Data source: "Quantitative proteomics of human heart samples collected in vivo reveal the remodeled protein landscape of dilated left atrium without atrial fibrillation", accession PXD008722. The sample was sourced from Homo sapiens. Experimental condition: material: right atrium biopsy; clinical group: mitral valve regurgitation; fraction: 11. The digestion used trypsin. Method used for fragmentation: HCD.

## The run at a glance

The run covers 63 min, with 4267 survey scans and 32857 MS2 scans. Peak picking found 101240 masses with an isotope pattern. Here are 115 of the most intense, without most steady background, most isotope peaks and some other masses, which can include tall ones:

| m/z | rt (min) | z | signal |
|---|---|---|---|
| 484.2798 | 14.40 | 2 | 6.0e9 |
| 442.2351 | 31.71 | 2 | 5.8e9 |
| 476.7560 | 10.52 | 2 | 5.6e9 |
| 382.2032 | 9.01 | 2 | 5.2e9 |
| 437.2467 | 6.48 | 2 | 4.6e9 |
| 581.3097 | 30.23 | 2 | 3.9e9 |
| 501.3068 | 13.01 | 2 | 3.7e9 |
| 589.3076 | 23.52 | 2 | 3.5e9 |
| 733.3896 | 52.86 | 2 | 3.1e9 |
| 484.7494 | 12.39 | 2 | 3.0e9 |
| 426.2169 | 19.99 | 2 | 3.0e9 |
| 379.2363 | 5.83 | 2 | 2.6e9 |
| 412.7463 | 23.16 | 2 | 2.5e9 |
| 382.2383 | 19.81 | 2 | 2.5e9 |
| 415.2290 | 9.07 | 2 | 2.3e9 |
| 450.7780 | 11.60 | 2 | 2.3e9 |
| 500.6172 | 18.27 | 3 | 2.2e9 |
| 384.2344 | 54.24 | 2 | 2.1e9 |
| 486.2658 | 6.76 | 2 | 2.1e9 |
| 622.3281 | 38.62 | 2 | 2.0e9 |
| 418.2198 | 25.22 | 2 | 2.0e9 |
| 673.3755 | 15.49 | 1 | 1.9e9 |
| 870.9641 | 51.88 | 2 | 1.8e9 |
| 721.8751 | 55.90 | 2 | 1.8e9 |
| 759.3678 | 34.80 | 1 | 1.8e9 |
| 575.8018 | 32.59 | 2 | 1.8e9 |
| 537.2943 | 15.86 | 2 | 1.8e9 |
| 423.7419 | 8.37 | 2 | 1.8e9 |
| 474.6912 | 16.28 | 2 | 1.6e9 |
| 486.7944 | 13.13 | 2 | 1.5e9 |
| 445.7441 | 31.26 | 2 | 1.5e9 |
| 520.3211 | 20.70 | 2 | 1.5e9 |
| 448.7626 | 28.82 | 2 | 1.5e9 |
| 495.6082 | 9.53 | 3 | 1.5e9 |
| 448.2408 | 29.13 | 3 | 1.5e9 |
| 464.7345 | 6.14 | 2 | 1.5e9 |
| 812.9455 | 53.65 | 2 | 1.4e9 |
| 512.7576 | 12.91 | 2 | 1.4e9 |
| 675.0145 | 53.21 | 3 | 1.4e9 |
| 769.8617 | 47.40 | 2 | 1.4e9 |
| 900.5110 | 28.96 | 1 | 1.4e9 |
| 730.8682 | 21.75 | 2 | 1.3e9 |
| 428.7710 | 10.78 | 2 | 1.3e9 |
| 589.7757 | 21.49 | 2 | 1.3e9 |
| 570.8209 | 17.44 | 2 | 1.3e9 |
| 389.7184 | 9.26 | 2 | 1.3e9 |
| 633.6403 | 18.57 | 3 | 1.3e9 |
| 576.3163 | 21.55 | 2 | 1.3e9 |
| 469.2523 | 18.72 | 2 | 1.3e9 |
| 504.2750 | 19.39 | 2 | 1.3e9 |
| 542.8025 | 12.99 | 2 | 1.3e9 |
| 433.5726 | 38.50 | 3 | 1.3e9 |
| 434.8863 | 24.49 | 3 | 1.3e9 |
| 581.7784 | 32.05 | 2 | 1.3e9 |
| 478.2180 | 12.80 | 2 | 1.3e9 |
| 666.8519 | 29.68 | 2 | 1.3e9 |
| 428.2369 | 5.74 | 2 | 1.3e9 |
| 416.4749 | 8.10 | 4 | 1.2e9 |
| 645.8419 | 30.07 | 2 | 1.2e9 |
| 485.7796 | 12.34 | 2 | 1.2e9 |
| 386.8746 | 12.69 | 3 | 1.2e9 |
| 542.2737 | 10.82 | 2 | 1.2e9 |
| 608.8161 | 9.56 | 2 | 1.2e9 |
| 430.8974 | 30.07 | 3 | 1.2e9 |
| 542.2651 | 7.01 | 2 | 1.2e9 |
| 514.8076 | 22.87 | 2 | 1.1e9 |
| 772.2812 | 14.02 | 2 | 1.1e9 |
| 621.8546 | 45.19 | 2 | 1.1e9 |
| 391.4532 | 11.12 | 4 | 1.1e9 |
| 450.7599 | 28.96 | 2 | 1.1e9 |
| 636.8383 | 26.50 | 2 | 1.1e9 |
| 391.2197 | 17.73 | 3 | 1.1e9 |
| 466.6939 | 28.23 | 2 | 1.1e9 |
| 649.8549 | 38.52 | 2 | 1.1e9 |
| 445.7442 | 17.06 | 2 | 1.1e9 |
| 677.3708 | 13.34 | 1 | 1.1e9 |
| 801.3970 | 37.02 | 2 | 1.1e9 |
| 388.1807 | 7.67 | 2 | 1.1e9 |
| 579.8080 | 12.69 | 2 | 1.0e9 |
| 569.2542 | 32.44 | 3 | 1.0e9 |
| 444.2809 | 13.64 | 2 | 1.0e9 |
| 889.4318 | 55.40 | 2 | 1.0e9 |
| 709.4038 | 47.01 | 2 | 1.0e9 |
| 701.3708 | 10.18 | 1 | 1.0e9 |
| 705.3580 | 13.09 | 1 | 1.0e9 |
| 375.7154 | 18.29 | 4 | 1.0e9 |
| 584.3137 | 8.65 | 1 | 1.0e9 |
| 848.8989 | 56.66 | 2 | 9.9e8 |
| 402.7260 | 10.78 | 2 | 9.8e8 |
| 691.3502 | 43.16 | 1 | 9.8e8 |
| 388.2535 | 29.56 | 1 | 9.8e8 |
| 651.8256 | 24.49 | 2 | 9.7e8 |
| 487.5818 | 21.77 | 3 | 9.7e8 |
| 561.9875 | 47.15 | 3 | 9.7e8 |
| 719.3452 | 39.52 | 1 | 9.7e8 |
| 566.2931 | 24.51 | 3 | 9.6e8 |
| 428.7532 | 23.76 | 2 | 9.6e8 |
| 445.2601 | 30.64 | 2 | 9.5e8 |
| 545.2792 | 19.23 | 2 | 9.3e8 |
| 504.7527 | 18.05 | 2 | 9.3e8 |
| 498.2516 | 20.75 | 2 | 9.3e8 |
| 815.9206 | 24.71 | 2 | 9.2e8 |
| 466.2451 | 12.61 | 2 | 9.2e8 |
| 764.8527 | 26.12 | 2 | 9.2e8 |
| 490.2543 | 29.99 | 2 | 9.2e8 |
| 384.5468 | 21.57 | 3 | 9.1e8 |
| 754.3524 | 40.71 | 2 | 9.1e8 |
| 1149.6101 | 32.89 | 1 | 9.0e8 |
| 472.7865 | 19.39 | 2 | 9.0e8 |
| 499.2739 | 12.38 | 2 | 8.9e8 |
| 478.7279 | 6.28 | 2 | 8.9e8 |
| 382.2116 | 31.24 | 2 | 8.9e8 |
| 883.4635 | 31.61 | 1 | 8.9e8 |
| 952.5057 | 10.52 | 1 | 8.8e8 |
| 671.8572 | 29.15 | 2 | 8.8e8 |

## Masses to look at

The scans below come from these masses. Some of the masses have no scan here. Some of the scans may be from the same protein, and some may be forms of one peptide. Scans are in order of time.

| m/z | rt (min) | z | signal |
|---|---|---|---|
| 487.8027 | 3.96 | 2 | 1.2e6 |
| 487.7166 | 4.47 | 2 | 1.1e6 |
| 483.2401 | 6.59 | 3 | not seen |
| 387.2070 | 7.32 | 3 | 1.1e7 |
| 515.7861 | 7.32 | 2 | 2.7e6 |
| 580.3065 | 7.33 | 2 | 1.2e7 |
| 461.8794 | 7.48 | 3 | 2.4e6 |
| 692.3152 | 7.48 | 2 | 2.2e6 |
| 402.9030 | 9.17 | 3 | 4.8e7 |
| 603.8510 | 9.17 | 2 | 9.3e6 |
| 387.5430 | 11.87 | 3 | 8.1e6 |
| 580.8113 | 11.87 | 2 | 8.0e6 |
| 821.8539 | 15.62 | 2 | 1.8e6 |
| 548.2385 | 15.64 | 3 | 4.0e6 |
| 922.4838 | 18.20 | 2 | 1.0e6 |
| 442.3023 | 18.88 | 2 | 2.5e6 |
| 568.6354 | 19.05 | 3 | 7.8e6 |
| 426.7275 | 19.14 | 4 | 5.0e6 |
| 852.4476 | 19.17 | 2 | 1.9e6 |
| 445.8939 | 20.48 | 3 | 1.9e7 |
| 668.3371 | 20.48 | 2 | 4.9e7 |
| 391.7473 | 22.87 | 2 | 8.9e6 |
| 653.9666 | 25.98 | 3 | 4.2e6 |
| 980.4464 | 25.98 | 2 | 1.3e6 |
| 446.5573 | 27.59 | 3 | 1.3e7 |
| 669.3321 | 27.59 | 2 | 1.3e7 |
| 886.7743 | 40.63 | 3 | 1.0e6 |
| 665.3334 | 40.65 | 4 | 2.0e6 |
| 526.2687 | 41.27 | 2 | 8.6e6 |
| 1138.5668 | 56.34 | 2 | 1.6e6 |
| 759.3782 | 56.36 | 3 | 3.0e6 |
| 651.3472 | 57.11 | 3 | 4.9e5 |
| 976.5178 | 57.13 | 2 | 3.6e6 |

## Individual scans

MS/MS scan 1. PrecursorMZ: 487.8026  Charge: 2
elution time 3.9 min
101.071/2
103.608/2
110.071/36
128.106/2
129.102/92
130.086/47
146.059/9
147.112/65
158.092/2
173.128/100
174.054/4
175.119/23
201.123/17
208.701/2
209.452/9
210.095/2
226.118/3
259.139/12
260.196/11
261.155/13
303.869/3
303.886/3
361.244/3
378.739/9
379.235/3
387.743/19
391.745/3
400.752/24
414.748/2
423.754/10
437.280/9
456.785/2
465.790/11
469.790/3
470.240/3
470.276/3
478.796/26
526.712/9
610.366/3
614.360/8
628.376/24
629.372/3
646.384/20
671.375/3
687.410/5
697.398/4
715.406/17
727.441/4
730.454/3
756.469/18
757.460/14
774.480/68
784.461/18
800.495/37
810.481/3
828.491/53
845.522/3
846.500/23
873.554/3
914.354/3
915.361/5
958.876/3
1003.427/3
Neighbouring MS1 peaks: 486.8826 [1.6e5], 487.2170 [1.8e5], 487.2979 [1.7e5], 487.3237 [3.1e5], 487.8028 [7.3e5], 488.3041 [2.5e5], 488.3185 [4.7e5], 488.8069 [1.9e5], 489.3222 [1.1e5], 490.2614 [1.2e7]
Hits:
1. TVKRETLK (confidence 0.99)
Source protein: Exportin-1 (XPO1, O14980)
Peaks accounted for: 129.102 -> y(1)-H2O; 130.086 -> y(1)-NH3; 147.112 -> y(1); 173.128 -> a(2); 201.123 -> b(2); 260.196 -> y(2); 361.244 -> y(3); 378.739 -> y(6)-H2O 2+; 379.235 -> y(6)-NH3 2+; 387.743 -> y(6) 2+; 414.748 -> b(7) 2+; 437.280 -> y(7) 2+; 478.796 -> parent-H2O 2+; 614.360 -> b(5); 628.376 -> y(5)-H2O; 646.384 -> y(5); 687.410 -> a(6); 697.398 -> b(6)-H2O; 715.406 -> b(6); 756.469 -> y(6)-H2O; 757.460 -> y(6)-NH3; 774.480 -> y(6); 800.495 -> a(7); 810.481 -> b(7)-H2O; 828.491 -> b(7); 873.554 -> y(7)

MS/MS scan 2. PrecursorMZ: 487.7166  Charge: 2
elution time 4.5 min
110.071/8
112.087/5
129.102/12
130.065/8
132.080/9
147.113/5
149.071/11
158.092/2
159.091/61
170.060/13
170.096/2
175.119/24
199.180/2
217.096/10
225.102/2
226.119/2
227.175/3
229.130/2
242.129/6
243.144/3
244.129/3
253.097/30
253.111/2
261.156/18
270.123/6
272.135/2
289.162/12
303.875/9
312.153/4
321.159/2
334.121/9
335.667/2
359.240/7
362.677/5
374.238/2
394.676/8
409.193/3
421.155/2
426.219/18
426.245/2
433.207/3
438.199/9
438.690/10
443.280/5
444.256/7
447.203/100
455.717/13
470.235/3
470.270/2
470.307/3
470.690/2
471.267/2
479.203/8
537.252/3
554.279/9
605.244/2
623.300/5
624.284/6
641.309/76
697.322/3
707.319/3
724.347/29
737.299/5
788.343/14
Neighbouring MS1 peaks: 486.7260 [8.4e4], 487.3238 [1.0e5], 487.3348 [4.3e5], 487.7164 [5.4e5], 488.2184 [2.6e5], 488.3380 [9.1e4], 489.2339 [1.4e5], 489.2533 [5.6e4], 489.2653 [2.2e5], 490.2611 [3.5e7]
Hits:
1. WM(ox)SQHNR (confidence 0.99)
Source protein: Platelet-activating factor acetylhydrolase IB subunit alpha2 (PAFAH1B2, P68402)
Peaks accounted for: 110.071 -> H immonium; 112.087 -> R-NH3 immonium; 158.092 -> y(1)-NH3; 159.091 -> W immonium; 175.119 -> y(1); 270.123 -> b(2)-CH4SO; 272.135 -> y(2)-NH3; 289.162 -> y(2); 312.153 -> y(5)-H2O 2+; 321.159 -> y(5) 2+; 334.121 -> b(2); 362.677 -> y(6)-CH4SO 2+; 394.676 -> y(6) 2+; 409.193 -> y(3)-NH3; 421.155 -> b(3); 426.219 -> y(3); 455.717 -> parent-CH4SO 2+; 479.203 -> parent-NH3 2+; 537.252 -> y(4)-NH3; 554.279 -> y(4); 623.300 -> y(5)-H2O; 624.284 -> y(5)-NH3; 641.309 -> y(5); 724.347 -> y(6)-CH4SO; 788.343 -> y(6)

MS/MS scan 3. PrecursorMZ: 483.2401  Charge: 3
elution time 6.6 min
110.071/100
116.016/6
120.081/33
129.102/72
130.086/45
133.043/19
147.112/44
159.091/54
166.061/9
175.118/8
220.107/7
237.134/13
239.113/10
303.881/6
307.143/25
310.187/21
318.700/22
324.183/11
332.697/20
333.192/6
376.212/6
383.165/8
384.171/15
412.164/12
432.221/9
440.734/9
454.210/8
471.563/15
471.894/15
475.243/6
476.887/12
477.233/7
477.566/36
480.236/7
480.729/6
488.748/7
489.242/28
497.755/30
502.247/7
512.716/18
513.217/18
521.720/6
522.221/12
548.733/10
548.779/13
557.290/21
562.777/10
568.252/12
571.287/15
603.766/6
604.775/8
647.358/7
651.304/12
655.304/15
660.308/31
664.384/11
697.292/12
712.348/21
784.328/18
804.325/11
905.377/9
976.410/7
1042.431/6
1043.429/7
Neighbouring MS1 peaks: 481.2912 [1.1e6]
Hits:
1. KLREHSENFC(cam)K (confidence 0.99)
Source protein: Serine/threonine-protein kinase MRCK beta (CDC42BPB, Q9Y5S2)
Peaks accounted for: 110.071 -> H immonium; 120.081 -> F immonium; 129.102 -> y(1)-H2O; 130.086 -> y(1)-NH3; 133.043 -> C(cam) immonium; 147.112 -> y(1); 307.143 -> y(2); 324.183 -> b(5)-NH3 2+; 332.697 -> b(5) 2+; 376.212 -> b(6) 2+; 432.221 -> b(7)-NH3 2+; 440.734 -> b(7) 2+; 454.210 -> y(3); 477.233 -> parent-H2O 3+; 477.566 -> parent-NH3 3+; 488.748 -> b(8)-H2O 2+; 489.242 -> b(8)-NH3 2+; 497.755 -> b(8) 2+; 562.777 -> b(9)-NH3 2+; 568.252 -> y(4); 571.287 -> b(9) 2+; 603.766 -> y(9) 2+; 647.358 -> b(5)-NH3; 651.304 -> b(10) 2+; 660.308 -> y(10) 2+; 664.384 -> b(5); 697.292 -> y(5); 784.328 -> y(6)

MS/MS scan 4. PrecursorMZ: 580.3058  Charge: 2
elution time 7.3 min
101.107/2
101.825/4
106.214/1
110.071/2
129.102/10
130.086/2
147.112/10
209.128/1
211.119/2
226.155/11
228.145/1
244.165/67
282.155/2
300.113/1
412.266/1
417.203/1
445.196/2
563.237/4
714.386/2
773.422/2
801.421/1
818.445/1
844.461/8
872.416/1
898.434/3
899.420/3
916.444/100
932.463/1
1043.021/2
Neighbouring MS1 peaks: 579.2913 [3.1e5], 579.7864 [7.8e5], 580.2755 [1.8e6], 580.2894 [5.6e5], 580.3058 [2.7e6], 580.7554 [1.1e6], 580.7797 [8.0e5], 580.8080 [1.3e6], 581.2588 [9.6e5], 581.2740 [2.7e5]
Hits:
1. ARALSTNSDPK (confidence 0.99)
Source protein: 3-oxoacyl-[acyl-carrier-protein] synthase, mitochondrial (OXSM, Q9NWU1)
Peaks accounted for: 101.107 -> K immonium; 129.102 -> y(1)-H2O; 130.086 -> y(1)-NH3; 147.112 -> y(1); 211.119 -> b(2)-NH3; 226.155 -> y(2)-H2O; 228.145 -> b(2); 244.165 -> y(2); 282.155 -> b(3)-NH3; 412.266 -> b(4); 714.386 -> b(7); 773.422 -> a(8); 801.421 -> b(8); 898.434 -> b(9)-H2O; 899.420 -> b(9)-NH3; 916.444 -> b(9); 932.463 -> y(9)

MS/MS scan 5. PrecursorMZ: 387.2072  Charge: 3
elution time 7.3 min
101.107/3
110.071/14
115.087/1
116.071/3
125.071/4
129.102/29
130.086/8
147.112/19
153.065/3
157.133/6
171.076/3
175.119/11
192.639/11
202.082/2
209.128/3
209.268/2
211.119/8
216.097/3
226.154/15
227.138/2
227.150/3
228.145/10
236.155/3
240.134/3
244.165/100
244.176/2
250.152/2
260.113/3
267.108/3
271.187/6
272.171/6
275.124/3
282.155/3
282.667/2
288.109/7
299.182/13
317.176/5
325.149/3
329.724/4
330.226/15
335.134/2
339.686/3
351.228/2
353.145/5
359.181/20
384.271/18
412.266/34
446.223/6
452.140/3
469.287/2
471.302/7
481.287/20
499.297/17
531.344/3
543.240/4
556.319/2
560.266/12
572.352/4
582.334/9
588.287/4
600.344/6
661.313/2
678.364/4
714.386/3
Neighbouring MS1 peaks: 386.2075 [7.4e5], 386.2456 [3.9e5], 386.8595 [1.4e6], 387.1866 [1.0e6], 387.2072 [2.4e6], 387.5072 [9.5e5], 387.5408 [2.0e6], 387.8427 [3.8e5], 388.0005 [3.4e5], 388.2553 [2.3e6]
Same neutral mass as scan 4, at another charge and at about the same time. Shared peaks include scan 4's b(2), b(4), b(7), y(1) and y(2).
Hits:
1. ARALSTNSDPK (confidence 0.99)
Source protein: 3-oxoacyl-[acyl-carrier-protein] synthase, mitochondrial (OXSM, Q9NWU1)
Peaks accounted for: 101.107 -> K immonium; 129.102 -> y(1)-H2O; 130.086 -> y(1)-NH3; 147.112 -> y(1); 202.082 -> int NS; 211.119 -> b(2)-NH3; 216.097 -> int TN; 226.154 -> y(2)-H2O; 227.138 -> y(2)-NH3; 228.145 -> b(2); 244.165 -> y(2); 250.152 -> b(5) 2+; 271.187 -> a(3); 282.155 -> b(3)-NH3; 299.182 -> b(3); 384.271 -> a(4); 412.266 -> b(4); 446.223 -> y(4); 471.302 -> a(5); 481.287 -> b(5)-H2O; 499.297 -> b(5); 543.240 -> y(5)-NH3; 560.266 -> y(5); 572.352 -> a(6); 582.334 -> b(6)-H2O; 600.344 -> b(6); 661.313 -> y(6); 714.386 -> b(7)

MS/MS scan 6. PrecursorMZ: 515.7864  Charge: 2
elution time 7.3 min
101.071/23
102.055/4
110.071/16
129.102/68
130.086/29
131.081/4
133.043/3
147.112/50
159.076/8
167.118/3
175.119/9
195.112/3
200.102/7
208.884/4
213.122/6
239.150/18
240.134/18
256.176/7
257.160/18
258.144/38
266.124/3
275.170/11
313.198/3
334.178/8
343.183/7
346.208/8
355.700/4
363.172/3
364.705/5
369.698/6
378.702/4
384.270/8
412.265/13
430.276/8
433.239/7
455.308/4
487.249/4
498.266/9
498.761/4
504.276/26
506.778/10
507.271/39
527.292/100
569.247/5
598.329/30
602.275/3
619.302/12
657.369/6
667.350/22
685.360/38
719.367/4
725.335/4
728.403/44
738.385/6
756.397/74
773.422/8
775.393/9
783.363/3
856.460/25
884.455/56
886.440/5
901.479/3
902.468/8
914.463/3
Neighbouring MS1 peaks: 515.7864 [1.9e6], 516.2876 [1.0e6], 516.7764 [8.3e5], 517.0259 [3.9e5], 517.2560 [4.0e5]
Hits:
1. VRGVN(deam)ASAQK (confidence 0.99)
Source protein: Spectrin beta chain, non-erythrocytic 1 (SPTBN1, Q01082)
Peaks accounted for: 101.071 -> Q immonium; 129.102 -> y(1)-H2O; 130.086 -> y(1)-NH3; 131.081 -> int AS-CO; 147.112 -> y(1); 159.076 -> int AS; 200.102 -> int AQ; 239.150 -> b(2)-NH3; 256.176 -> b(2); 257.160 -> y(2)-H2O; 258.144 -> y(2)-NH3; 275.170 -> y(2); 313.198 -> b(3); 334.178 -> b(7)-H2O 2+; 343.183 -> b(7) 2+; 346.208 -> y(3); 369.698 -> b(8)-H2O 2+; 378.702 -> b(8) 2+; 384.270 -> a(4); 412.265 -> b(4); 433.239 -> y(4); 487.249 -> y(5)-NH3; 504.276 -> y(5); 506.778 -> parent-H2O 2+; 507.271 -> parent-NH3 2+; 527.292 -> b(5); 598.329 -> b(6); 602.275 -> y(6)-NH3; 619.302 -> y(6); 657.369 -> a(7); 667.350 -> b(7)-H2O; 685.360 -> b(7); 728.403 -> a(8); 738.385 -> b(8)-H2O; 756.397 -> b(8); 775.393 -> y(8); 856.460 -> a(9); 884.455 -> b(9); 914.463 -> y(9)-NH3

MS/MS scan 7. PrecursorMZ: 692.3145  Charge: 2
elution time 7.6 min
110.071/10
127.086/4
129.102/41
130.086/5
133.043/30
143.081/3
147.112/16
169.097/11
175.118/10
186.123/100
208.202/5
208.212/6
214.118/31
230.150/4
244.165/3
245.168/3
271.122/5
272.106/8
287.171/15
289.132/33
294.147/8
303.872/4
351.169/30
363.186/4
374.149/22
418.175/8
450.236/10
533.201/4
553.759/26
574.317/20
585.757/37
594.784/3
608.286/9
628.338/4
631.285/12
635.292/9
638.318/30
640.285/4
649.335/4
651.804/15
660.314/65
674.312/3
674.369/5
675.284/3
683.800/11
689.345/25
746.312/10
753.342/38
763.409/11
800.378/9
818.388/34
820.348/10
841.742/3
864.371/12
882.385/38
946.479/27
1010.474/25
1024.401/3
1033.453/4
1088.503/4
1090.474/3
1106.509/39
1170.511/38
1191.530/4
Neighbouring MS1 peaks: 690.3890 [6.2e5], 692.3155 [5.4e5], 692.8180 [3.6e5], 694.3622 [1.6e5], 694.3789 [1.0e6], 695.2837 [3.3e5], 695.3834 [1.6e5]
Hits:
1. NVC(cam)KEN(deam)STVGM(ox)K (confidence 0.99)
Source protein: Inactive ADP-ribosyltransferase ARH2 (ADPRHL1, Q8NDY3)
Peaks accounted for: 129.102 -> y(1)-H2O; 130.086 -> y(1)-NH3; 133.043 -> C(cam) immonium; 147.112 -> y(1); 186.123 -> a(2); 214.118 -> b(2); 230.150 -> y(2)-CH4SO; 287.171 -> y(3)-CH4SO; 289.132 -> int C(cam)K; 294.147 -> y(2); 351.169 -> y(3); 374.149 -> b(3); 418.175 -> int C(cam)KE; 450.236 -> y(4); 533.201 -> int C(cam)KEN(deam); 553.759 -> y(10)-CH4SO 2+; 574.317 -> y(6)-CH4SO; 585.757 -> y(10) 2+; 631.285 -> b(5); 635.292 -> y(11) 2+; 638.318 -> y(6); 660.314 -> parent-CH4SO 2+; 683.800 -> parent-NH3 2+; 689.345 -> y(7)-CH4SO; 746.312 -> b(6); 753.342 -> y(7); 818.388 -> y(8)-CH4SO; 864.371 -> y(8)-H2O; 882.385 -> y(8); 946.479 -> y(9)-CH4SO; 1010.474 -> y(9); 1033.453 -> b(9); 1090.474 -> b(10); 1106.509 -> y(10)-CH4SO; 1170.511 -> y(10)

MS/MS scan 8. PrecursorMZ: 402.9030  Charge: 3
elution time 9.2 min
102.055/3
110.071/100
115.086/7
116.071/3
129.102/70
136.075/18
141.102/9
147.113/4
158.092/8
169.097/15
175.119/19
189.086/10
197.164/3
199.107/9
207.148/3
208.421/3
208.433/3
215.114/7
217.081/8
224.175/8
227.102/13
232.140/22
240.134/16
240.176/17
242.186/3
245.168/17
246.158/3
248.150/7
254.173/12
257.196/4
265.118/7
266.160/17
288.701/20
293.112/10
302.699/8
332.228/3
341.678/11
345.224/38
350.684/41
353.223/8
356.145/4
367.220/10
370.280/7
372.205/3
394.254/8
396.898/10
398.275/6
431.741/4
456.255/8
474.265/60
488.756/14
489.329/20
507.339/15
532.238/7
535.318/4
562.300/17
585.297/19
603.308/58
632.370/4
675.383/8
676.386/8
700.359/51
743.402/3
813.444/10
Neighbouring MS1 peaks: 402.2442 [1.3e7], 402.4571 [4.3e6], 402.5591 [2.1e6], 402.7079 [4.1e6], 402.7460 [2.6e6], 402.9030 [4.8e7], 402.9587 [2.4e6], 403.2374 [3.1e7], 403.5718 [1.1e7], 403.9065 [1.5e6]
Hits:
1. HKKLPEELGR (confidence 0.99)
Source protein: Spectrin beta chain, non-erythrocytic 1 (SPTBN1, Q01082)
Peaks accounted for: 102.055 -> E immonium; 110.071 -> H immonium; 158.092 -> y(1)-NH3; 175.119 -> y(1); 199.107 -> int PE-CO; 215.114 -> y(2)-NH3; 227.102 -> int PE; 232.140 -> y(2); 242.186 -> int KL; 245.168 -> b(4)-H2O 2+; 248.150 -> b(2)-H2O; 254.173 -> b(4) 2+; 257.196 -> int KK; 266.160 -> b(2); 302.699 -> b(5) 2+; 341.678 -> y(6)-H2O 2+; 345.224 -> y(3); 350.684 -> y(6) 2+; 356.145 -> int PEE; 367.220 -> b(6) 2+; 370.280 -> int KKL; 394.254 -> b(3); 396.898 -> parent-H2O 3+; 431.741 -> b(7) 2+; 456.255 -> y(4)-H2O; 474.265 -> y(4); 489.329 -> b(4)-H2O; 507.339 -> b(4); 535.318 -> y(9) 2+; 585.297 -> y(5)-H2O; 603.308 -> y(5); 700.359 -> y(6); 813.444 -> y(7)

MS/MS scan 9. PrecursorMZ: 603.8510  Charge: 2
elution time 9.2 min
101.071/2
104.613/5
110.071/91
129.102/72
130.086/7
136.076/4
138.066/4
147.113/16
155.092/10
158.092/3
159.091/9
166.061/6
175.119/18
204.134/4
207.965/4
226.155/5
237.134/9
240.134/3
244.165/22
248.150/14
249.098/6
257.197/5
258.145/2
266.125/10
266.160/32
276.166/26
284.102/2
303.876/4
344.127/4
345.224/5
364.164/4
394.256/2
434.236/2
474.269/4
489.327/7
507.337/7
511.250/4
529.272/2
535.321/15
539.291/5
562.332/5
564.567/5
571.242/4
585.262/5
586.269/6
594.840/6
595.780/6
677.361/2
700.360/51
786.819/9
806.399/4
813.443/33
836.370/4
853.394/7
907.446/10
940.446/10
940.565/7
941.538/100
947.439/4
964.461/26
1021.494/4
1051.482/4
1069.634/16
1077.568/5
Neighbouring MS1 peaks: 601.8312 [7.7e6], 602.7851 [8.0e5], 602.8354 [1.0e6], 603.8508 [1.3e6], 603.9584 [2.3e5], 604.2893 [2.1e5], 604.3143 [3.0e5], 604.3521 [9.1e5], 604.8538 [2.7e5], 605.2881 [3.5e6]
The same neutral mass as scan 8, in a different charge state and at about the same time. Shared peaks include scan 8's b(3), b(4), y(1), y(3), y(4), y(6), y(7) and y(9) 2+.
Hits:
1. HKKLPEELGR (confidence 0.99)
Source protein: Spectrin beta chain, non-erythrocytic 1 (SPTBN1, Q01082)
Peaks accounted for: 110.071 -> H immonium; 158.092 -> y(1)-NH3; 175.119 -> y(1); 248.150 -> b(2)-H2O; 257.197 -> int KK; 266.160 -> b(2); 345.224 -> y(3); 394.256 -> b(3); 474.269 -> y(4); 489.327 -> b(4)-H2O; 507.337 -> b(4); 535.321 -> y(9) 2+; 594.840 -> parent-H2O 2+; 700.360 -> y(6); 813.443 -> y(7); 941.538 -> y(8); 1069.634 -> y(9)

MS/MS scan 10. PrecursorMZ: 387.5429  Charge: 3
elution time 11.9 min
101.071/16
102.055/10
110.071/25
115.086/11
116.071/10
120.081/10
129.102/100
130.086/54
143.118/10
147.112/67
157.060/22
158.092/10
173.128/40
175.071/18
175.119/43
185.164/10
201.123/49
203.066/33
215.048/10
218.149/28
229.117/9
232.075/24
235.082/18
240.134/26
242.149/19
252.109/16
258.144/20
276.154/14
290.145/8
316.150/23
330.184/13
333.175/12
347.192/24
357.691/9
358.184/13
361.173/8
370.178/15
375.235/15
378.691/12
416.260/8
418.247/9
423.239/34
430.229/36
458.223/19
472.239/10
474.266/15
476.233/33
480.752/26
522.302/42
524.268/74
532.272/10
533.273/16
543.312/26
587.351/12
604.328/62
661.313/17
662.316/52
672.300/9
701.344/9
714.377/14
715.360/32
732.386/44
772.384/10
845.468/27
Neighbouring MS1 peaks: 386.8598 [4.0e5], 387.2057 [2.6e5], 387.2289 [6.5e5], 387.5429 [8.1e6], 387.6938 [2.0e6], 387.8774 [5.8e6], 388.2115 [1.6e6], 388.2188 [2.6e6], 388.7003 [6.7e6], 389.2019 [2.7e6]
Hits:
1. LSDLQKEAEK (confidence 0.99)
Source protein: Spectrin beta chain, non-erythrocytic 1 (SPTBN1, Q01082)
Peaks accounted for: 101.071 -> Q immonium; 102.055 -> E immonium; 129.102 -> y(1)-H2O; 130.086 -> y(1)-NH3; 147.112 -> y(1); 173.128 -> a(2); 175.071 -> int SD-CO; 201.123 -> b(2); 203.066 -> int SD; 229.117 -> int DL; 242.149 -> int LQ; 258.144 -> y(2)-H2O; 276.154 -> y(2); 316.150 -> b(3); 347.192 -> y(3); 357.691 -> y(6)-H2O 2+; 358.184 -> y(6)-NH3 2+; 423.239 -> y(7) 2+; 458.223 -> y(4)-H2O; 472.239 -> y(8)-NH3 2+; 476.233 -> y(4); 480.752 -> y(8) 2+; 524.268 -> y(9) 2+; 604.328 -> y(5); 714.377 -> y(6)-H2O; 715.360 -> y(6)-NH3; 732.386 -> y(6); 845.468 -> y(7)

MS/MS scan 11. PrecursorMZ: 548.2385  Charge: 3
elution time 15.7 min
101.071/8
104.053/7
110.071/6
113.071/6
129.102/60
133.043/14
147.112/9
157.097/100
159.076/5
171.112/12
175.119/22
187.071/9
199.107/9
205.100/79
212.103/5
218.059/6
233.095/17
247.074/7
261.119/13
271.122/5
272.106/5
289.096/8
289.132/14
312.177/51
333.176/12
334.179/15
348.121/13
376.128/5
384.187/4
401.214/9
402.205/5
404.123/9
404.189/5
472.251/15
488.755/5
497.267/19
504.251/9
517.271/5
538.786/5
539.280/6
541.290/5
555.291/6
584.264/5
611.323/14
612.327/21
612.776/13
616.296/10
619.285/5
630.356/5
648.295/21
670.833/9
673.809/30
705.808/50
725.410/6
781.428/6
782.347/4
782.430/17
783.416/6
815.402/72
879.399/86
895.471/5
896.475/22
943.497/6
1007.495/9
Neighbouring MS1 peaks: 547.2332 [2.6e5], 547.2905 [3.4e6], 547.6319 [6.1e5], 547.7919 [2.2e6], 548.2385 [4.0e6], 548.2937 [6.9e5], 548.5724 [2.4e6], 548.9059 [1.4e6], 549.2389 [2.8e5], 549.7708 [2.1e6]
Hits:
1. TMDAGC(cam)KPYM(ox)APER (confidence 0.99)
Source protein: Dual specificity mitogen-activated protein kinase kinase 3 (MAP2K3, P46734)
Peaks accounted for: 104.053 -> M immonium; 133.043 -> C(cam) immonium; 175.119 -> y(1); 205.100 -> a(2); 233.095 -> b(2); 289.096 -> int AGC(cam); 348.121 -> b(3); 384.187 -> y(3)-NH3; 401.214 -> y(3); 404.123 -> int DAGC(cam); 472.251 -> y(4); 504.251 -> y(8) 2+; 555.291 -> y(5)-CH4SO; 584.264 -> y(9) 2+; 612.776 -> y(10) 2+; 616.296 -> y(11)-CH4SO 2+; 619.285 -> y(5); 648.295 -> y(11) 2+; 673.809 -> y(12)-CH4SO 2+; 705.808 -> y(12) 2+; 782.347 -> y(6); 815.402 -> y(7)-CH4SO; 879.399 -> y(7); 943.497 -> y(8)-CH4SO; 1007.495 -> y(8)

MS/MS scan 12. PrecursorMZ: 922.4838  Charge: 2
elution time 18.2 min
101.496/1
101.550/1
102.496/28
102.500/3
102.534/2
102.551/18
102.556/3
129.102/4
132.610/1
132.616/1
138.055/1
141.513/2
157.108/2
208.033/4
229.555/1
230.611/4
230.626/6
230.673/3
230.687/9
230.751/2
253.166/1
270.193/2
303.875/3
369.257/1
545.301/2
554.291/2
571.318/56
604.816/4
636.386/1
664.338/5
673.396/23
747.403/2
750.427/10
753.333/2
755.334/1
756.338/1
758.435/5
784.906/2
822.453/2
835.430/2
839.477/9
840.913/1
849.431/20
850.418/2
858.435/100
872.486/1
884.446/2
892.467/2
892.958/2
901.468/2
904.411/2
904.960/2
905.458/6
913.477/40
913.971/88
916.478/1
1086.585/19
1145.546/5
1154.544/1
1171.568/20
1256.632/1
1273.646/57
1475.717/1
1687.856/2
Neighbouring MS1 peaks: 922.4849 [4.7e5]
Hits:
1. RLVSDGNINSDRIQEK (confidence 0.99)
Source protein: Spectrin beta chain, non-erythrocytic 1 (SPTBN1, Q01082)
Peaks accounted for: 129.102 -> y(1)-H2O; 253.166 -> b(2)-NH3; 270.193 -> b(2); 369.257 -> b(3); 554.291 -> b(5)-NH3; 571.318 -> b(5); 664.338 -> b(12) 2+; 673.396 -> y(5); 784.906 -> b(14) 2+; 835.430 -> y(15)-H2O 2+; 840.913 -> b(15)-NH3 2+; 849.431 -> b(15) 2+; 858.435 -> y(7)-NH3; 913.477 -> parent-H2O 2+; 913.971 -> parent-NH3 2+; 1154.544 -> b(11)-NH3; 1171.568 -> b(11); 1273.646 -> y(11); 1475.717 -> y(13); 1687.856 -> y(15)

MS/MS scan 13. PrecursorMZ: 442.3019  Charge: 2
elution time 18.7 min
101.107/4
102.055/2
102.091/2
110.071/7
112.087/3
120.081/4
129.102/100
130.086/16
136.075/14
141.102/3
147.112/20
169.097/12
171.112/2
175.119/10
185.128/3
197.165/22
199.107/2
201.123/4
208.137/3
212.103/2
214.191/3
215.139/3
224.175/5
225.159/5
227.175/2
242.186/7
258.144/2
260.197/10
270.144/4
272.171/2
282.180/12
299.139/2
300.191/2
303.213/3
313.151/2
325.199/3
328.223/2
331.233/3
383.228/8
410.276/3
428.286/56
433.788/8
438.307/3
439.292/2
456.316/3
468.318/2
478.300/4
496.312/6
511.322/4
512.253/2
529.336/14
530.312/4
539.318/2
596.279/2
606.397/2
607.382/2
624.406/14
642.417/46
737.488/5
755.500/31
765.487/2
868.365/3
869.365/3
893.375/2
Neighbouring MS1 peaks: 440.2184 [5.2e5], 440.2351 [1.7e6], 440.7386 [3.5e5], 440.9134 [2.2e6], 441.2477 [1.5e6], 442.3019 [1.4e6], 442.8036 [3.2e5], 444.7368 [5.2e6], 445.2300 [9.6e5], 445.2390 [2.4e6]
Hits:
1. KILTPALK (confidence 0.99)
Source protein: Selenocysteine-specific elongation factor (EEFSEC, P57772)
Peaks accounted for: 101.107 -> a(1); 129.102 -> y(1)-H2O; 130.086 -> y(1)-NH3; 141.102 -> int PA-CO; 147.112 -> y(1); 169.097 -> int PA; 171.112 -> int TP-CO; 185.128 -> int AL; 199.107 -> int TP; 214.191 -> a(2); 215.139 -> int LT; 224.175 -> b(2)-H2O; 225.159 -> b(2)-NH3; 227.175 -> int IL; 242.186 -> b(2); 260.197 -> y(2); 270.144 -> int TPA; 282.180 -> int PAL; 328.223 -> int ILT; 331.233 -> y(3); 383.228 -> int LTPA; 410.276 -> y(4)-H2O; 428.286 -> y(4); 433.788 -> parent-NH3 2+; 438.307 -> b(4)-H2O; 439.292 -> b(4)-NH3; 456.316 -> b(4); 511.322 -> y(5)-H2O; 529.336 -> y(5); 606.397 -> b(6)-H2O; 607.382 -> b(6)-NH3; 624.406 -> b(6); 642.417 -> y(6); 737.488 -> b(7); 755.500 -> y(7)

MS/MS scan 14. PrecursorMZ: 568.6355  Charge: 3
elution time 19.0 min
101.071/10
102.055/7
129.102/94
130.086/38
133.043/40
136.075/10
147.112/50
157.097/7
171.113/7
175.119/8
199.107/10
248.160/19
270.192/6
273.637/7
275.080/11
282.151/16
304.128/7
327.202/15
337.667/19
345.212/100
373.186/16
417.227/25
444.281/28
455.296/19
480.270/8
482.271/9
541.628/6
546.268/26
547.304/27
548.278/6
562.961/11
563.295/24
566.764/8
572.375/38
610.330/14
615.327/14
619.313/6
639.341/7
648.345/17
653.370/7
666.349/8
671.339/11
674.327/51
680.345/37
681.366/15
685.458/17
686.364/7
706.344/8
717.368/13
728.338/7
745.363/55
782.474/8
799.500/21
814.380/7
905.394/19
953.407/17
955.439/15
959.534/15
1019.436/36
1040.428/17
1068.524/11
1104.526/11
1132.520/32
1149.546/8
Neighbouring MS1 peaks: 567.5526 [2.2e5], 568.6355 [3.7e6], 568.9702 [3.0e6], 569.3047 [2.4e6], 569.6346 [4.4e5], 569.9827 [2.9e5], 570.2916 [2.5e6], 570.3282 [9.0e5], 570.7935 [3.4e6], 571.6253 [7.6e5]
Hits:
1. RLM(ox)EQAC(cam)NIKVPTK (confidence 0.99)
Source protein: Rab GTPase-activating protein 1-like (RABGAP1L, Q5R372)
Peaks accounted for: 101.071 -> Q immonium; 102.055 -> E immonium; 129.102 -> y(1)-H2O; 130.086 -> y(1)-NH3; 133.043 -> C(cam) immonium; 147.112 -> y(1); 171.113 -> int PT-CO; 199.107 -> int PT; 248.160 -> y(2); 270.192 -> b(2); 273.637 -> b(4) 2+; 275.080 -> int C(cam)N; 327.202 -> y(3)-H2O; 337.667 -> b(5) 2+; 345.212 -> y(3); 373.186 -> b(6) 2+; 417.227 -> b(3); 444.281 -> y(4); 455.296 -> int NIKV; 480.270 -> y(8) 2+; 482.271 -> b(4)-CH4SO; 546.268 -> b(4); 547.304 -> parent-CH4SO 3+; 562.961 -> parent-NH3 3+; 566.764 -> b(9) 2+; 572.375 -> y(5); 610.330 -> b(5)-CH4SO; 671.339 -> b(11)-H2O 2+; 674.327 -> b(5); 680.345 -> b(11) 2+; 681.366 -> b(6)-CH4SO; 685.458 -> y(6); 717.368 -> a(6); 728.338 -> b(6)-NH3; 745.363 -> b(6); 782.474 -> y(7)-NH3; 799.500 -> y(7); 905.394 -> b(7); 955.439 -> b(8)-CH4SO; 959.534 -> y(8); 1019.436 -> b(8); 1068.524 -> b(9)-CH4SO; 1104.526 -> a(9); 1132.520 -> b(9)

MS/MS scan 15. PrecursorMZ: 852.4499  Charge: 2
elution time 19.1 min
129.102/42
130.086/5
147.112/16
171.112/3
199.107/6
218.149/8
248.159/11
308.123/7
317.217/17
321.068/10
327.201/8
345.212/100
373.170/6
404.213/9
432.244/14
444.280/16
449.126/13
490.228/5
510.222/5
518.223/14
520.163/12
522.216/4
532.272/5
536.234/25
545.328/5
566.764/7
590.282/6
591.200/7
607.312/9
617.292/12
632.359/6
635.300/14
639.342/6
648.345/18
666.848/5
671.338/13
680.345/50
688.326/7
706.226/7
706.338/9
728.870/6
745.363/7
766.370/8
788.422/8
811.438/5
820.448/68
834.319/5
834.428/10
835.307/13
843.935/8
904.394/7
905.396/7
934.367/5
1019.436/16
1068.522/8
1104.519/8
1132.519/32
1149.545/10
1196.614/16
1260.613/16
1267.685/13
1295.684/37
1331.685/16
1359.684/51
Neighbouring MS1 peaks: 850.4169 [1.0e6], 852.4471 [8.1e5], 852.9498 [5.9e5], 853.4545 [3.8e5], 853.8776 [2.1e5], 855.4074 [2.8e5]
Same neutral mass as scan 14, in a different charge state and at about the same time. Recurring here: that scan's b(8), b(9), b(9) 2+, b(11) 2+, y(1), y(2), y(3) and y(4).
Hits:
1. RLM(ox)EQAC(cam)NIKVPTK (confidence 0.99)
Source protein: Rab GTPase-activating protein 1-like (RABGAP1L, Q5R372)
Peaks accounted for: 129.102 -> y(1)-H2O; 130.086 -> y(1)-NH3; 147.112 -> y(1); 171.112 -> int PT-CO; 199.107 -> int PT; 248.159 -> y(2); 327.201 -> y(3)-H2O; 345.212 -> y(3); 444.280 -> y(4); 510.222 -> b(8) 2+; 518.223 -> int LM(ox)EQ; 566.764 -> b(9) 2+; 671.338 -> b(11)-H2O 2+; 680.345 -> b(11) 2+; 728.870 -> b(12) 2+; 745.363 -> b(6); 820.448 -> parent-CH4SO 2+; 843.935 -> parent-NH3 2+; 905.396 -> b(7); 1019.436 -> b(8); 1068.522 -> b(9)-CH4SO; 1104.519 -> a(9); 1132.519 -> b(9); 1196.614 -> b(10)-CH4SO; 1260.613 -> b(10); 1295.684 -> b(11)-CH4SO; 1331.685 -> a(11); 1359.684 -> b(11)

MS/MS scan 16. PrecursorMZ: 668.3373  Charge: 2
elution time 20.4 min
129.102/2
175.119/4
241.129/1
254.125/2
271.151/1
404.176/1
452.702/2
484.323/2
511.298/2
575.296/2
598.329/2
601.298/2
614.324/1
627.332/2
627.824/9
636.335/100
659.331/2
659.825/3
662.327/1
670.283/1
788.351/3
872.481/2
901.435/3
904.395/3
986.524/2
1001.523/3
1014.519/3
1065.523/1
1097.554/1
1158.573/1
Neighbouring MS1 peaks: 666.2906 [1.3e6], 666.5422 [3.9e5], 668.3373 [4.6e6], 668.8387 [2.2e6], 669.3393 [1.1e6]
Hits:
1. NRETASELLM(ox)R (confidence 0.90)
Source protein: Spectrin beta chain, non-erythrocytic 1 (SPTBN1, Q01082)
Peaks accounted for: 175.119 -> y(1); 254.125 -> b(2)-NH3; 271.151 -> b(2); 484.323 -> y(4)-CH4SO; 636.335 -> parent-CH4SO 2+; 659.331 -> parent-H2O 2+; 659.825 -> parent-NH3 2+; 788.351 -> b(7); 872.481 -> y(8)-CH4SO; 901.435 -> b(8); 986.524 -> a(9); 1001.523 -> y(9)-CH4SO; 1014.519 -> b(9); 1065.523 -> y(9); 1097.554 -> b(10)-CH4SO

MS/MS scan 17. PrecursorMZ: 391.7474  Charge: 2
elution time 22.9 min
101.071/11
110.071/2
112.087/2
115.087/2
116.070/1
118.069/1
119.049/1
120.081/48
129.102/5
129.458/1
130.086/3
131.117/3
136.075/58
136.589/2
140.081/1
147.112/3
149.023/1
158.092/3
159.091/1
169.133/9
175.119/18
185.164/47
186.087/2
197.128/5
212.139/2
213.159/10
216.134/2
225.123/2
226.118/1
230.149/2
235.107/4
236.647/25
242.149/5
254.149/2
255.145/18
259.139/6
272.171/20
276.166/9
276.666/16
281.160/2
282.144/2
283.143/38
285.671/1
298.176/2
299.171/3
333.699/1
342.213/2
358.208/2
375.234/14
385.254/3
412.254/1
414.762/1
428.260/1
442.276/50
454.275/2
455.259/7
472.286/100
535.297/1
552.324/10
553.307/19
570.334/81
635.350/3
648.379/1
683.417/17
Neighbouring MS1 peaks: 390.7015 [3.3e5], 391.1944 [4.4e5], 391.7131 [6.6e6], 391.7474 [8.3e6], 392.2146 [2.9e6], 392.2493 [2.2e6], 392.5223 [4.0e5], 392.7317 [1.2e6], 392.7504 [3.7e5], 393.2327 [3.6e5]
Hits:
1. VLQGLPR (confidence 0.99)
Source protein: Receptor tyrosine-protein kinase erbB-2 (ERBB2, P04626)
Peaks accounted for: 101.071 -> Q immonium; 112.087 -> R-NH3 immonium; 158.092 -> y(1)-NH3; 175.119 -> y(1); 185.164 -> a(2); 186.087 -> int QG; 213.159 -> b(2); 242.149 -> int LQ; 255.145 -> y(2)-NH3; 272.171 -> y(2); 285.671 -> y(5) 2+; 299.171 -> int LQG; 333.699 -> y(6)-NH3 2+; 342.213 -> y(6) 2+; 385.254 -> y(3); 412.254 -> int LQGL; 442.276 -> y(4); 553.307 -> y(5)-NH3; 570.334 -> y(5); 683.417 -> y(6)

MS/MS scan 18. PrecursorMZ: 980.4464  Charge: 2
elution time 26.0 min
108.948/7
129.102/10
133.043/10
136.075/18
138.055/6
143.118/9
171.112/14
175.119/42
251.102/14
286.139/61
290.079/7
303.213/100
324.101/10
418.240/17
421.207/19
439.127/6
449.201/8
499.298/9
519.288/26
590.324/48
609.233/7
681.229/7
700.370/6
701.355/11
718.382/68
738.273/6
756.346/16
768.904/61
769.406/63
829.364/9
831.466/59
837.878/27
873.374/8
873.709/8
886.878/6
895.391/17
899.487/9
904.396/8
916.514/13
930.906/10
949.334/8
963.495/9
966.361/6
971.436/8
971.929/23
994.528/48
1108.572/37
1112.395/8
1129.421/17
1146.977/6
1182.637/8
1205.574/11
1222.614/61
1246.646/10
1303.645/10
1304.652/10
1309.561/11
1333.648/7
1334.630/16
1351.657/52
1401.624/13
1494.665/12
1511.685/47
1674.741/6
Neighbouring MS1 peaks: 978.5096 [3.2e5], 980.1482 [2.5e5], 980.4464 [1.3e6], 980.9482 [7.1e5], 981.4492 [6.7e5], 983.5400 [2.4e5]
Hits:
1. VADYC(cam)ENNYIQATDKR (confidence 0.99)
Source protein: Abl interactor 1 (ABI1, Q8IZP0)
Peaks accounted for: 133.043 -> C(cam) immonium; 136.075 -> Y immonium; 143.118 -> a(2); 171.112 -> b(2); 175.119 -> y(1); 286.139 -> b(3); 290.079 -> int C(cam)E; 303.213 -> y(2); 324.101 -> int YC(cam); 418.240 -> y(3); 421.207 -> a(4); 439.127 -> int DYC(cam); 449.201 -> b(4); 519.288 -> y(4); 590.324 -> y(5); 609.233 -> b(5); 700.370 -> y(6)-H2O; 701.355 -> y(6)-NH3; 718.382 -> y(6); 738.273 -> b(6); 756.346 -> y(12) 2+; 829.364 -> y(13)-NH3 2+; 831.466 -> y(7); 837.878 -> y(13) 2+; 886.878 -> y(14)-NH3 2+; 895.391 -> y(14) 2+; 930.906 -> y(15) 2+; 949.334 -> b(8)-NH3; 966.361 -> b(8); 971.436 -> parent-H2O 2+; 971.929 -> parent-NH3 2+; 994.528 -> y(8); 1108.572 -> y(9); 1112.395 -> b(9)-NH3; 1129.421 -> b(9); 1222.614 -> y(10); 1333.648 -> y(11)-H2O; 1334.630 -> y(11)-NH3; 1351.657 -> y(11); 1494.665 -> y(12)-NH3; 1511.685 -> y(12); 1674.741 -> y(13)

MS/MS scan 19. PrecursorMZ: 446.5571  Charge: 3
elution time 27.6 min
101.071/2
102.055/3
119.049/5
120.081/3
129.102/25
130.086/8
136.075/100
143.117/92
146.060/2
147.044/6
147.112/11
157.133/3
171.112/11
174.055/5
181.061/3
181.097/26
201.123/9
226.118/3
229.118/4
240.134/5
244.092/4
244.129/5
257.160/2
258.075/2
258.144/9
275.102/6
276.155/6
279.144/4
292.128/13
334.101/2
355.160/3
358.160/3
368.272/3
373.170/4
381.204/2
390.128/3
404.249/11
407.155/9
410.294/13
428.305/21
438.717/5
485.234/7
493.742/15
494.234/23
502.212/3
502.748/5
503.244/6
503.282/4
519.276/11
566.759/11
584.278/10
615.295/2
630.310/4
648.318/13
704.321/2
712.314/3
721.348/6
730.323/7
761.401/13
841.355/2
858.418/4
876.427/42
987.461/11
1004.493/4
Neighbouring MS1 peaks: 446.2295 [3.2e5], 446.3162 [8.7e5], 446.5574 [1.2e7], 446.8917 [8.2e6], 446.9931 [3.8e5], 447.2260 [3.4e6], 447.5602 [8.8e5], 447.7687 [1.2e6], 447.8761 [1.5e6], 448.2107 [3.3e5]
Hits:
1. GLYQDLEDKEK (confidence 0.99)
Source protein: Inactive ADP-ribosyltransferase ARH2 (ADPRHL1, Q8NDY3)
Peaks accounted for: 101.071 -> Q immonium; 102.055 -> E immonium; 129.102 -> y(1)-H2O; 130.086 -> y(1)-NH3; 136.075 -> Y immonium; 143.117 -> a(2); 147.112 -> y(1); 171.112 -> b(2); 201.123 -> int DL-CO; 229.118 -> int DL; 244.092 -> int QD; 244.129 -> int DK; 258.144 -> y(2)-H2O; 276.155 -> y(2); 292.128 -> int YQ; 355.160 -> int EDK-H2O; 358.160 -> int DLE; 373.170 -> int EDK; 381.204 -> y(6) 2+; 404.249 -> y(3); 407.155 -> int YQD; 438.717 -> y(7) 2+; 493.742 -> y(8)-H2O 2+; 494.234 -> y(8)-NH3 2+; 502.212 -> int EDKE; 502.748 -> y(8) 2+; 519.276 -> y(4); 584.278 -> y(9) 2+; 630.310 -> y(5)-H2O; 648.318 -> y(5); 761.401 -> y(6); 858.418 -> y(7)-H2O; 876.427 -> y(7); 987.461 -> y(8)-NH3; 1004.493 -> y(8)

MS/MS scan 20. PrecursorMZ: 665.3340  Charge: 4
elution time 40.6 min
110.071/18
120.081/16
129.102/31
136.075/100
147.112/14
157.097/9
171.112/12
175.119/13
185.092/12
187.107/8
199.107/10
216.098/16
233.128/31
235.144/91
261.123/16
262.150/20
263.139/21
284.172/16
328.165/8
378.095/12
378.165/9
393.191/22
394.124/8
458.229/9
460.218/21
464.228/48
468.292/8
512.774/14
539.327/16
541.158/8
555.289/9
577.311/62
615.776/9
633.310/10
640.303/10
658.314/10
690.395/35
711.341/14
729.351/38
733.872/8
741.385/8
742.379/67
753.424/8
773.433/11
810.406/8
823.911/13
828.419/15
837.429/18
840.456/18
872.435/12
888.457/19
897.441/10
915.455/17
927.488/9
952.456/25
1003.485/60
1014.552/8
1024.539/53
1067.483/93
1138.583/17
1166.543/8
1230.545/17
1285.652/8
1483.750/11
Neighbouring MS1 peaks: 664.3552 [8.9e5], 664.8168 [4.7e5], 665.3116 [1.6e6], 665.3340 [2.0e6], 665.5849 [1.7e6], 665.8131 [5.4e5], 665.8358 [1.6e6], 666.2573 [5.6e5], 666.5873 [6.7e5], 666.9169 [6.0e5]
Hits:
1. SSKGGPGSAVSPYPTFNPSSDVAALHK (confidence 0.99)
Source protein: Annexin A1 (ANXA1, P04083)
Peaks accounted for: 110.071 -> H immonium; 120.081 -> F immonium; 129.102 -> y(1)-H2O; 136.075 -> Y immonium; 147.112 -> y(1); 157.097 -> int SP-CO; 171.112 -> int AV; 185.092 -> int SP; 187.107 -> int VS; 199.107 -> int PT; 216.098 -> int GSA; 233.128 -> int PY-CO; 261.123 -> int PY; 284.172 -> y(2); 458.229 -> b(11) 2+; 460.218 -> int PTFN; 468.292 -> y(4); 512.774 -> y(10) 2+; 539.327 -> y(5); 640.303 -> b(8)-H2O; 658.314 -> b(8); 711.341 -> b(9)-H2O; 729.351 -> b(9); 733.872 -> y(14)-NH3 2+; 742.379 -> y(14) 2+; 753.424 -> y(7); 810.406 -> b(10)-H2O; 823.911 -> y(15) 2+; 828.419 -> b(10); 840.456 -> y(8); 872.435 -> y(16) 2+; 897.441 -> b(11)-H2O; 915.455 -> b(11); 927.488 -> y(9); 1024.539 -> y(10); 1138.583 -> y(11); 1285.652 -> y(12); 1483.750 -> y(14)
Another precursor seems to contribute: VYDDM(ox)ILAMSR, charge 2, m/z 665.31; its peaks: 175.119 -> y(1); 262.150 -> y(2); 263.139 -> b(2); 378.165 -> b(3); 393.191 -> y(3); 464.228 -> y(4); 577.311 -> y(5); 690.395 -> y(6); 837.429 -> y(7); 952.456 -> y(8); 1067.483 -> y(9); 1230.545 -> y(10)

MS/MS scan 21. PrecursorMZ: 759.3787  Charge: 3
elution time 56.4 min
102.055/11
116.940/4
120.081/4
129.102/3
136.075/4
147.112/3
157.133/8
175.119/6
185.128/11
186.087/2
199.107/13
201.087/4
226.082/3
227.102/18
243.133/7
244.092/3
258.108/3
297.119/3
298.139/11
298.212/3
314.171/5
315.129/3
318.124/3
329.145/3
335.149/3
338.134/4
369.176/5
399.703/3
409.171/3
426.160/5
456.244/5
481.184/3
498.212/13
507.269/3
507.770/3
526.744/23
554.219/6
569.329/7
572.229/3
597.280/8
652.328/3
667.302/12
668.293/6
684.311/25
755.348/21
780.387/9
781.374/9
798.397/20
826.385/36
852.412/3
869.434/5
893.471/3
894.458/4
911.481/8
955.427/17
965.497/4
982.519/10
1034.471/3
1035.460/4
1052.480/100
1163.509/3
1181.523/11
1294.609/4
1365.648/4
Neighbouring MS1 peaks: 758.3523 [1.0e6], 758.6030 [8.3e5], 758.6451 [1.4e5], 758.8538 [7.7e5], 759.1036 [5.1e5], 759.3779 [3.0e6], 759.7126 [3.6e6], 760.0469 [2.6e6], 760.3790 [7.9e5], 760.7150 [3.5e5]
Hits:
1. ENAEQLLIALEPEAASVYC(cam)R (confidence 0.99)
Source protein: Heat shock 70 kDa protein 12B (HSPA12B, Q96MM6)
Peaks accounted for: 102.055 -> a(1); 136.075 -> Y immonium; 157.133 -> int IA-CO; 175.119 -> y(1); 185.128 -> int IA; 186.087 -> int NA; 199.107 -> int EP-CO; 201.087 -> int AE; 226.082 -> b(2)-H2O; 227.102 -> int EP; 243.133 -> int LE; 244.092 -> b(2); 258.108 -> int EQ; 297.119 -> b(3)-H2O; 298.139 -> int PEA; 298.212 -> int LIA; 314.171 -> int ALE; 315.129 -> b(3); 318.124 -> y(2)-NH3; 329.145 -> int AEQ; 335.149 -> y(2); 369.176 -> y(6)-H2O 2+; 426.160 -> b(4)-H2O; 481.184 -> y(3)-NH3; 498.212 -> y(3); 526.744 -> y(9) 2+; 554.219 -> b(5)-H2O; 572.229 -> b(5); 597.280 -> y(4); 667.302 -> b(6)-H2O; 668.293 -> b(6)-NH3; 684.311 -> y(5); 755.348 -> y(6); 780.387 -> b(7)-H2O; 781.374 -> b(7)-NH3; 798.397 -> b(7); 826.385 -> y(7); 893.471 -> b(8)-H2O; 894.458 -> b(8)-NH3; 911.481 -> b(8); 955.427 -> y(8); 965.497 -> b(9)-NH3; 982.519 -> b(9); 1034.471 -> y(9)-H2O; 1035.460 -> y(9)-NH3; 1052.480 -> y(9); 1163.509 -> y(10)-H2O; 1181.523 -> y(10); 1294.609 -> y(11); 1365.648 -> y(12)

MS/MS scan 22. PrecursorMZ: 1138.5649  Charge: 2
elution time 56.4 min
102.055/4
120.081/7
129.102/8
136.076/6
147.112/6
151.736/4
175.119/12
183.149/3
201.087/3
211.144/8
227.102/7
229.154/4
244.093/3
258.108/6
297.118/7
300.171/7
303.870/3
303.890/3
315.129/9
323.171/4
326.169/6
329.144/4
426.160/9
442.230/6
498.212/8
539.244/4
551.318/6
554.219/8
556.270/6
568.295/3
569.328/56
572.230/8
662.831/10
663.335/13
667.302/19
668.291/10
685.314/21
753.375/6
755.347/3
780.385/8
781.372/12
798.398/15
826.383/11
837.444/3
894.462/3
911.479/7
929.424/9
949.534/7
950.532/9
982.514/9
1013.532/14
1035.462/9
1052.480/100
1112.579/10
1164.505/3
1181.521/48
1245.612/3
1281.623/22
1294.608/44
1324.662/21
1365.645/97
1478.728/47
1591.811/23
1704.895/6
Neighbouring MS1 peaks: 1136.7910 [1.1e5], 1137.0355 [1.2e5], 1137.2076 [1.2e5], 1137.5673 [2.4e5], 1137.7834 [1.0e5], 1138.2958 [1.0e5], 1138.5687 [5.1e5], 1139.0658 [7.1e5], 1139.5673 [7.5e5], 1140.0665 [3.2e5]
The same neutral mass as scan 21, in a different charge state and at about the same time. Shared peaks include scan 21's y(1), y(3), y(6), y(7), y(9), y(10), y(11) and y(12).
Hits:
1. ENAEQLLIALEPEAASVYC(cam)R (confidence 0.99)
Source protein: Heat shock 70 kDa protein 12B (HSPA12B, Q96MM6)
Peaks accounted for: 102.055 -> a(1); 136.076 -> Y immonium; 175.119 -> y(1); 201.087 -> int AE; 227.102 -> int EP; 244.093 -> b(2); 258.108 -> int EQ; 297.118 -> b(3)-H2O; 315.129 -> b(3); 329.144 -> int AEQ; 426.160 -> b(4)-H2O; 442.230 -> int AEQL; 498.212 -> y(3); 554.219 -> b(5)-H2O; 572.230 -> b(5); 667.302 -> b(6)-H2O; 668.291 -> b(6)-NH3; 685.314 -> b(6); 755.347 -> y(6); 780.385 -> b(7)-H2O; 781.372 -> b(7)-NH3; 798.398 -> b(7); 826.383 -> y(7); 894.462 -> b(8)-NH3; 911.479 -> b(8); 982.514 -> b(9); 1035.462 -> y(9)-NH3; 1052.480 -> y(9); 1164.505 -> y(10)-NH3; 1181.521 -> y(10); 1294.608 -> y(11); 1365.645 -> y(12); 1478.728 -> y(13); 1591.811 -> y(14); 1704.895 -> y(15)

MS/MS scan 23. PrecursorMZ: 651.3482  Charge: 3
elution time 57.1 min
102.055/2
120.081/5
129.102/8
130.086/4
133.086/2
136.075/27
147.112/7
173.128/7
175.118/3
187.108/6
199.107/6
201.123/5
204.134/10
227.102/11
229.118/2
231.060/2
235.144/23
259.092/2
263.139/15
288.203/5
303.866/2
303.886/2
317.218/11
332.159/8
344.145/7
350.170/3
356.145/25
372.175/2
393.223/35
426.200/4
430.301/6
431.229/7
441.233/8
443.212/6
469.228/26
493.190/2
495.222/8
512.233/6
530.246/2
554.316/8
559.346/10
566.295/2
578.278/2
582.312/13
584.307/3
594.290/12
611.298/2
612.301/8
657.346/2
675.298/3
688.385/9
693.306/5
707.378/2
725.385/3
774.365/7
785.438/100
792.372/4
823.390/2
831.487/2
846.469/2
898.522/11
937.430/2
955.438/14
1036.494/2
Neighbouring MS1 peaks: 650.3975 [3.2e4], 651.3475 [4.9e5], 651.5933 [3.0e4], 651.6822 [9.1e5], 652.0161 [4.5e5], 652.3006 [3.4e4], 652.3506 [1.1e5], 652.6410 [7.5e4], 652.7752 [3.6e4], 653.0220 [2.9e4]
Hits:
1. YVYSVLDDVIPEEILGK (confidence 0.99)
Source protein: Dual specificity mitogen-activated protein kinase kinase 4 (MAP2K4, P45985)
Peaks accounted for: 102.055 -> E immonium; 129.102 -> y(1)-H2O; 130.086 -> y(1)-NH3; 136.075 -> Y immonium; 147.112 -> y(1); 187.108 -> y(2)-NH3; 199.107 -> int PE-CO; 201.123 -> int LD-CO; 204.134 -> y(2); 227.102 -> int PE; 229.118 -> int LD; 231.060 -> int DD; 235.144 -> a(2); 259.092 -> int EE; 263.139 -> b(2); 317.218 -> y(3); 332.159 -> int VYS-H2O; 344.145 -> int LDD; 350.170 -> int VYS; 356.145 -> int PEE; 372.175 -> int EEI; 393.223 -> y(7) 2+; 426.200 -> b(3); 430.301 -> y(4); 443.212 -> int VLDD; 469.228 -> int IPEE; 495.222 -> b(4)-H2O; 559.346 -> y(5); 582.312 -> int PEEIL; 584.307 -> a(5); 594.290 -> b(5)-H2O; 612.301 -> b(5); 688.385 -> y(6); 707.378 -> b(6)-H2O; 725.385 -> b(6); 785.438 -> y(7); 898.522 -> y(8); 937.430 -> b(8)-H2O; 955.438 -> b(8); 1036.494 -> b(9)-H2O

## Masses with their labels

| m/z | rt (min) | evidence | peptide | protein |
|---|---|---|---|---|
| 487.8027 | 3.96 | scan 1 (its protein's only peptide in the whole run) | TVKRETLK | XPO1 (rests on one peptide) |
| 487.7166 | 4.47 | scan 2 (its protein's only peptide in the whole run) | WM(ox)SQHNR | PAFAH1B2 (rests on one peptide) |
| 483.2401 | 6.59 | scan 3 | KLREHSENFC(cam)K | CDC42BPB |
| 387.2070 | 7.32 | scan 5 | ARALSTNSDPK | OXSM |
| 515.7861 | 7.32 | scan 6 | VRGVN(deam)ASAQK | SPTBN1 |
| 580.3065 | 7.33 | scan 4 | ARALSTNSDPK | OXSM |
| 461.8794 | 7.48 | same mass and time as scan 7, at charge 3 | NVC(cam)KEN(deam)STVGM(ox)K | ADPRHL1 |
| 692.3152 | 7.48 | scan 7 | NVC(cam)KEN(deam)STVGM(ox)K | ADPRHL1 |
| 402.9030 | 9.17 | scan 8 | HKKLPEELGR | SPTBN1 |
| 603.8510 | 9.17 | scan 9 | HKKLPEELGR | SPTBN1 |
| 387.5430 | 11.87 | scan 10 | LSDLQKEAEK | SPTBN1 |
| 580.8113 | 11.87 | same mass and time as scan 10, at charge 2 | LSDLQKEAEK | SPTBN1 |
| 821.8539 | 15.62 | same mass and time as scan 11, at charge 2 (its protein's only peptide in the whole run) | TMDAGC(cam)KPYM(ox)APER | MAP2K3 (rests on one peptide) |
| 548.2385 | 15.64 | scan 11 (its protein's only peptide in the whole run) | TMDAGC(cam)KPYM(ox)APER | MAP2K3 (rests on one peptide) |
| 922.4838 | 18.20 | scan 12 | RLVSDGNINSDRIQEK | SPTBN1 |
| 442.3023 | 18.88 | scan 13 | KILTPALK | EEFSEC |
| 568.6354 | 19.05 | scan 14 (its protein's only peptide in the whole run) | RLM(ox)EQAC(cam)NIKVPTK | RABGAP1L (rests on one peptide) |
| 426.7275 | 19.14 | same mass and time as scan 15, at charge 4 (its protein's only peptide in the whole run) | RLM(ox)EQAC(cam)NIKVPTK | RABGAP1L (rests on one peptide) |
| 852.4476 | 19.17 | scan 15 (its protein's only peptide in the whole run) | RLM(ox)EQAC(cam)NIKVPTK | RABGAP1L (rests on one peptide) |
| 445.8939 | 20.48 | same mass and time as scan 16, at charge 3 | NRETASELLM(ox)R | SPTBN1 |
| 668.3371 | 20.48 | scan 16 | NRETASELLM(ox)R | SPTBN1 |
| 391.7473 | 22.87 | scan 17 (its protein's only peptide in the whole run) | VLQGLPR | ERBB2 (rests on one peptide) |
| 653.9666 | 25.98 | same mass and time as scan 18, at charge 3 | VADYC(cam)ENNYIQATDKR | ABI1 |
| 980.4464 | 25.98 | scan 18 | VADYC(cam)ENNYIQATDKR | ABI1 |
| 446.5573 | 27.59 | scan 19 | GLYQDLEDKEK | ADPRHL1 |
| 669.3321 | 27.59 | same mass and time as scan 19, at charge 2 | GLYQDLEDKEK | ADPRHL1 |
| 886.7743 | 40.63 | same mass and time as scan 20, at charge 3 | SSKGGPGSAVSPYPTFNPSSDVAALHK | ANXA1 |
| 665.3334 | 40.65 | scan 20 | SSKGGPGSAVSPYPTFNPSSDVAALHK | ANXA1 |
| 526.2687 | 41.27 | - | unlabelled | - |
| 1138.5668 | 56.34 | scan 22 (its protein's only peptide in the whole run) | ENAEQLLIALEPEAASVYC(cam)R | HSPA12B (rests on one peptide) |
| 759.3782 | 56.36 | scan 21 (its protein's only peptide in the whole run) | ENAEQLLIALEPEAASVYC(cam)R | HSPA12B (rests on one peptide) |
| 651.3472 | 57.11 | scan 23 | YVYSVLDDVIPEEILGK | MAP2K4 |
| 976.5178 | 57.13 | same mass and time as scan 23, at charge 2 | YVYSVLDDVIPEEILGK | MAP2K4 |

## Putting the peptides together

- Scans 6, 8, 9, 10, 12 and 16: 5 peptides of Spectrin beta chain, non-erythrocytic 1 (SPTBN1, Q01082). These scans cover residues 584-593, 1012-1021, 1234-1249, 1260-1270 and 1825-1834 of its 2364 residues.
- Scans 7 and 19: 2 peptides of Inactive ADP-ribosyltransferase ARH2 (ADPRHL1, Q8NDY3). These scans cover residues 21-32 and 328-338 of its 354 residues.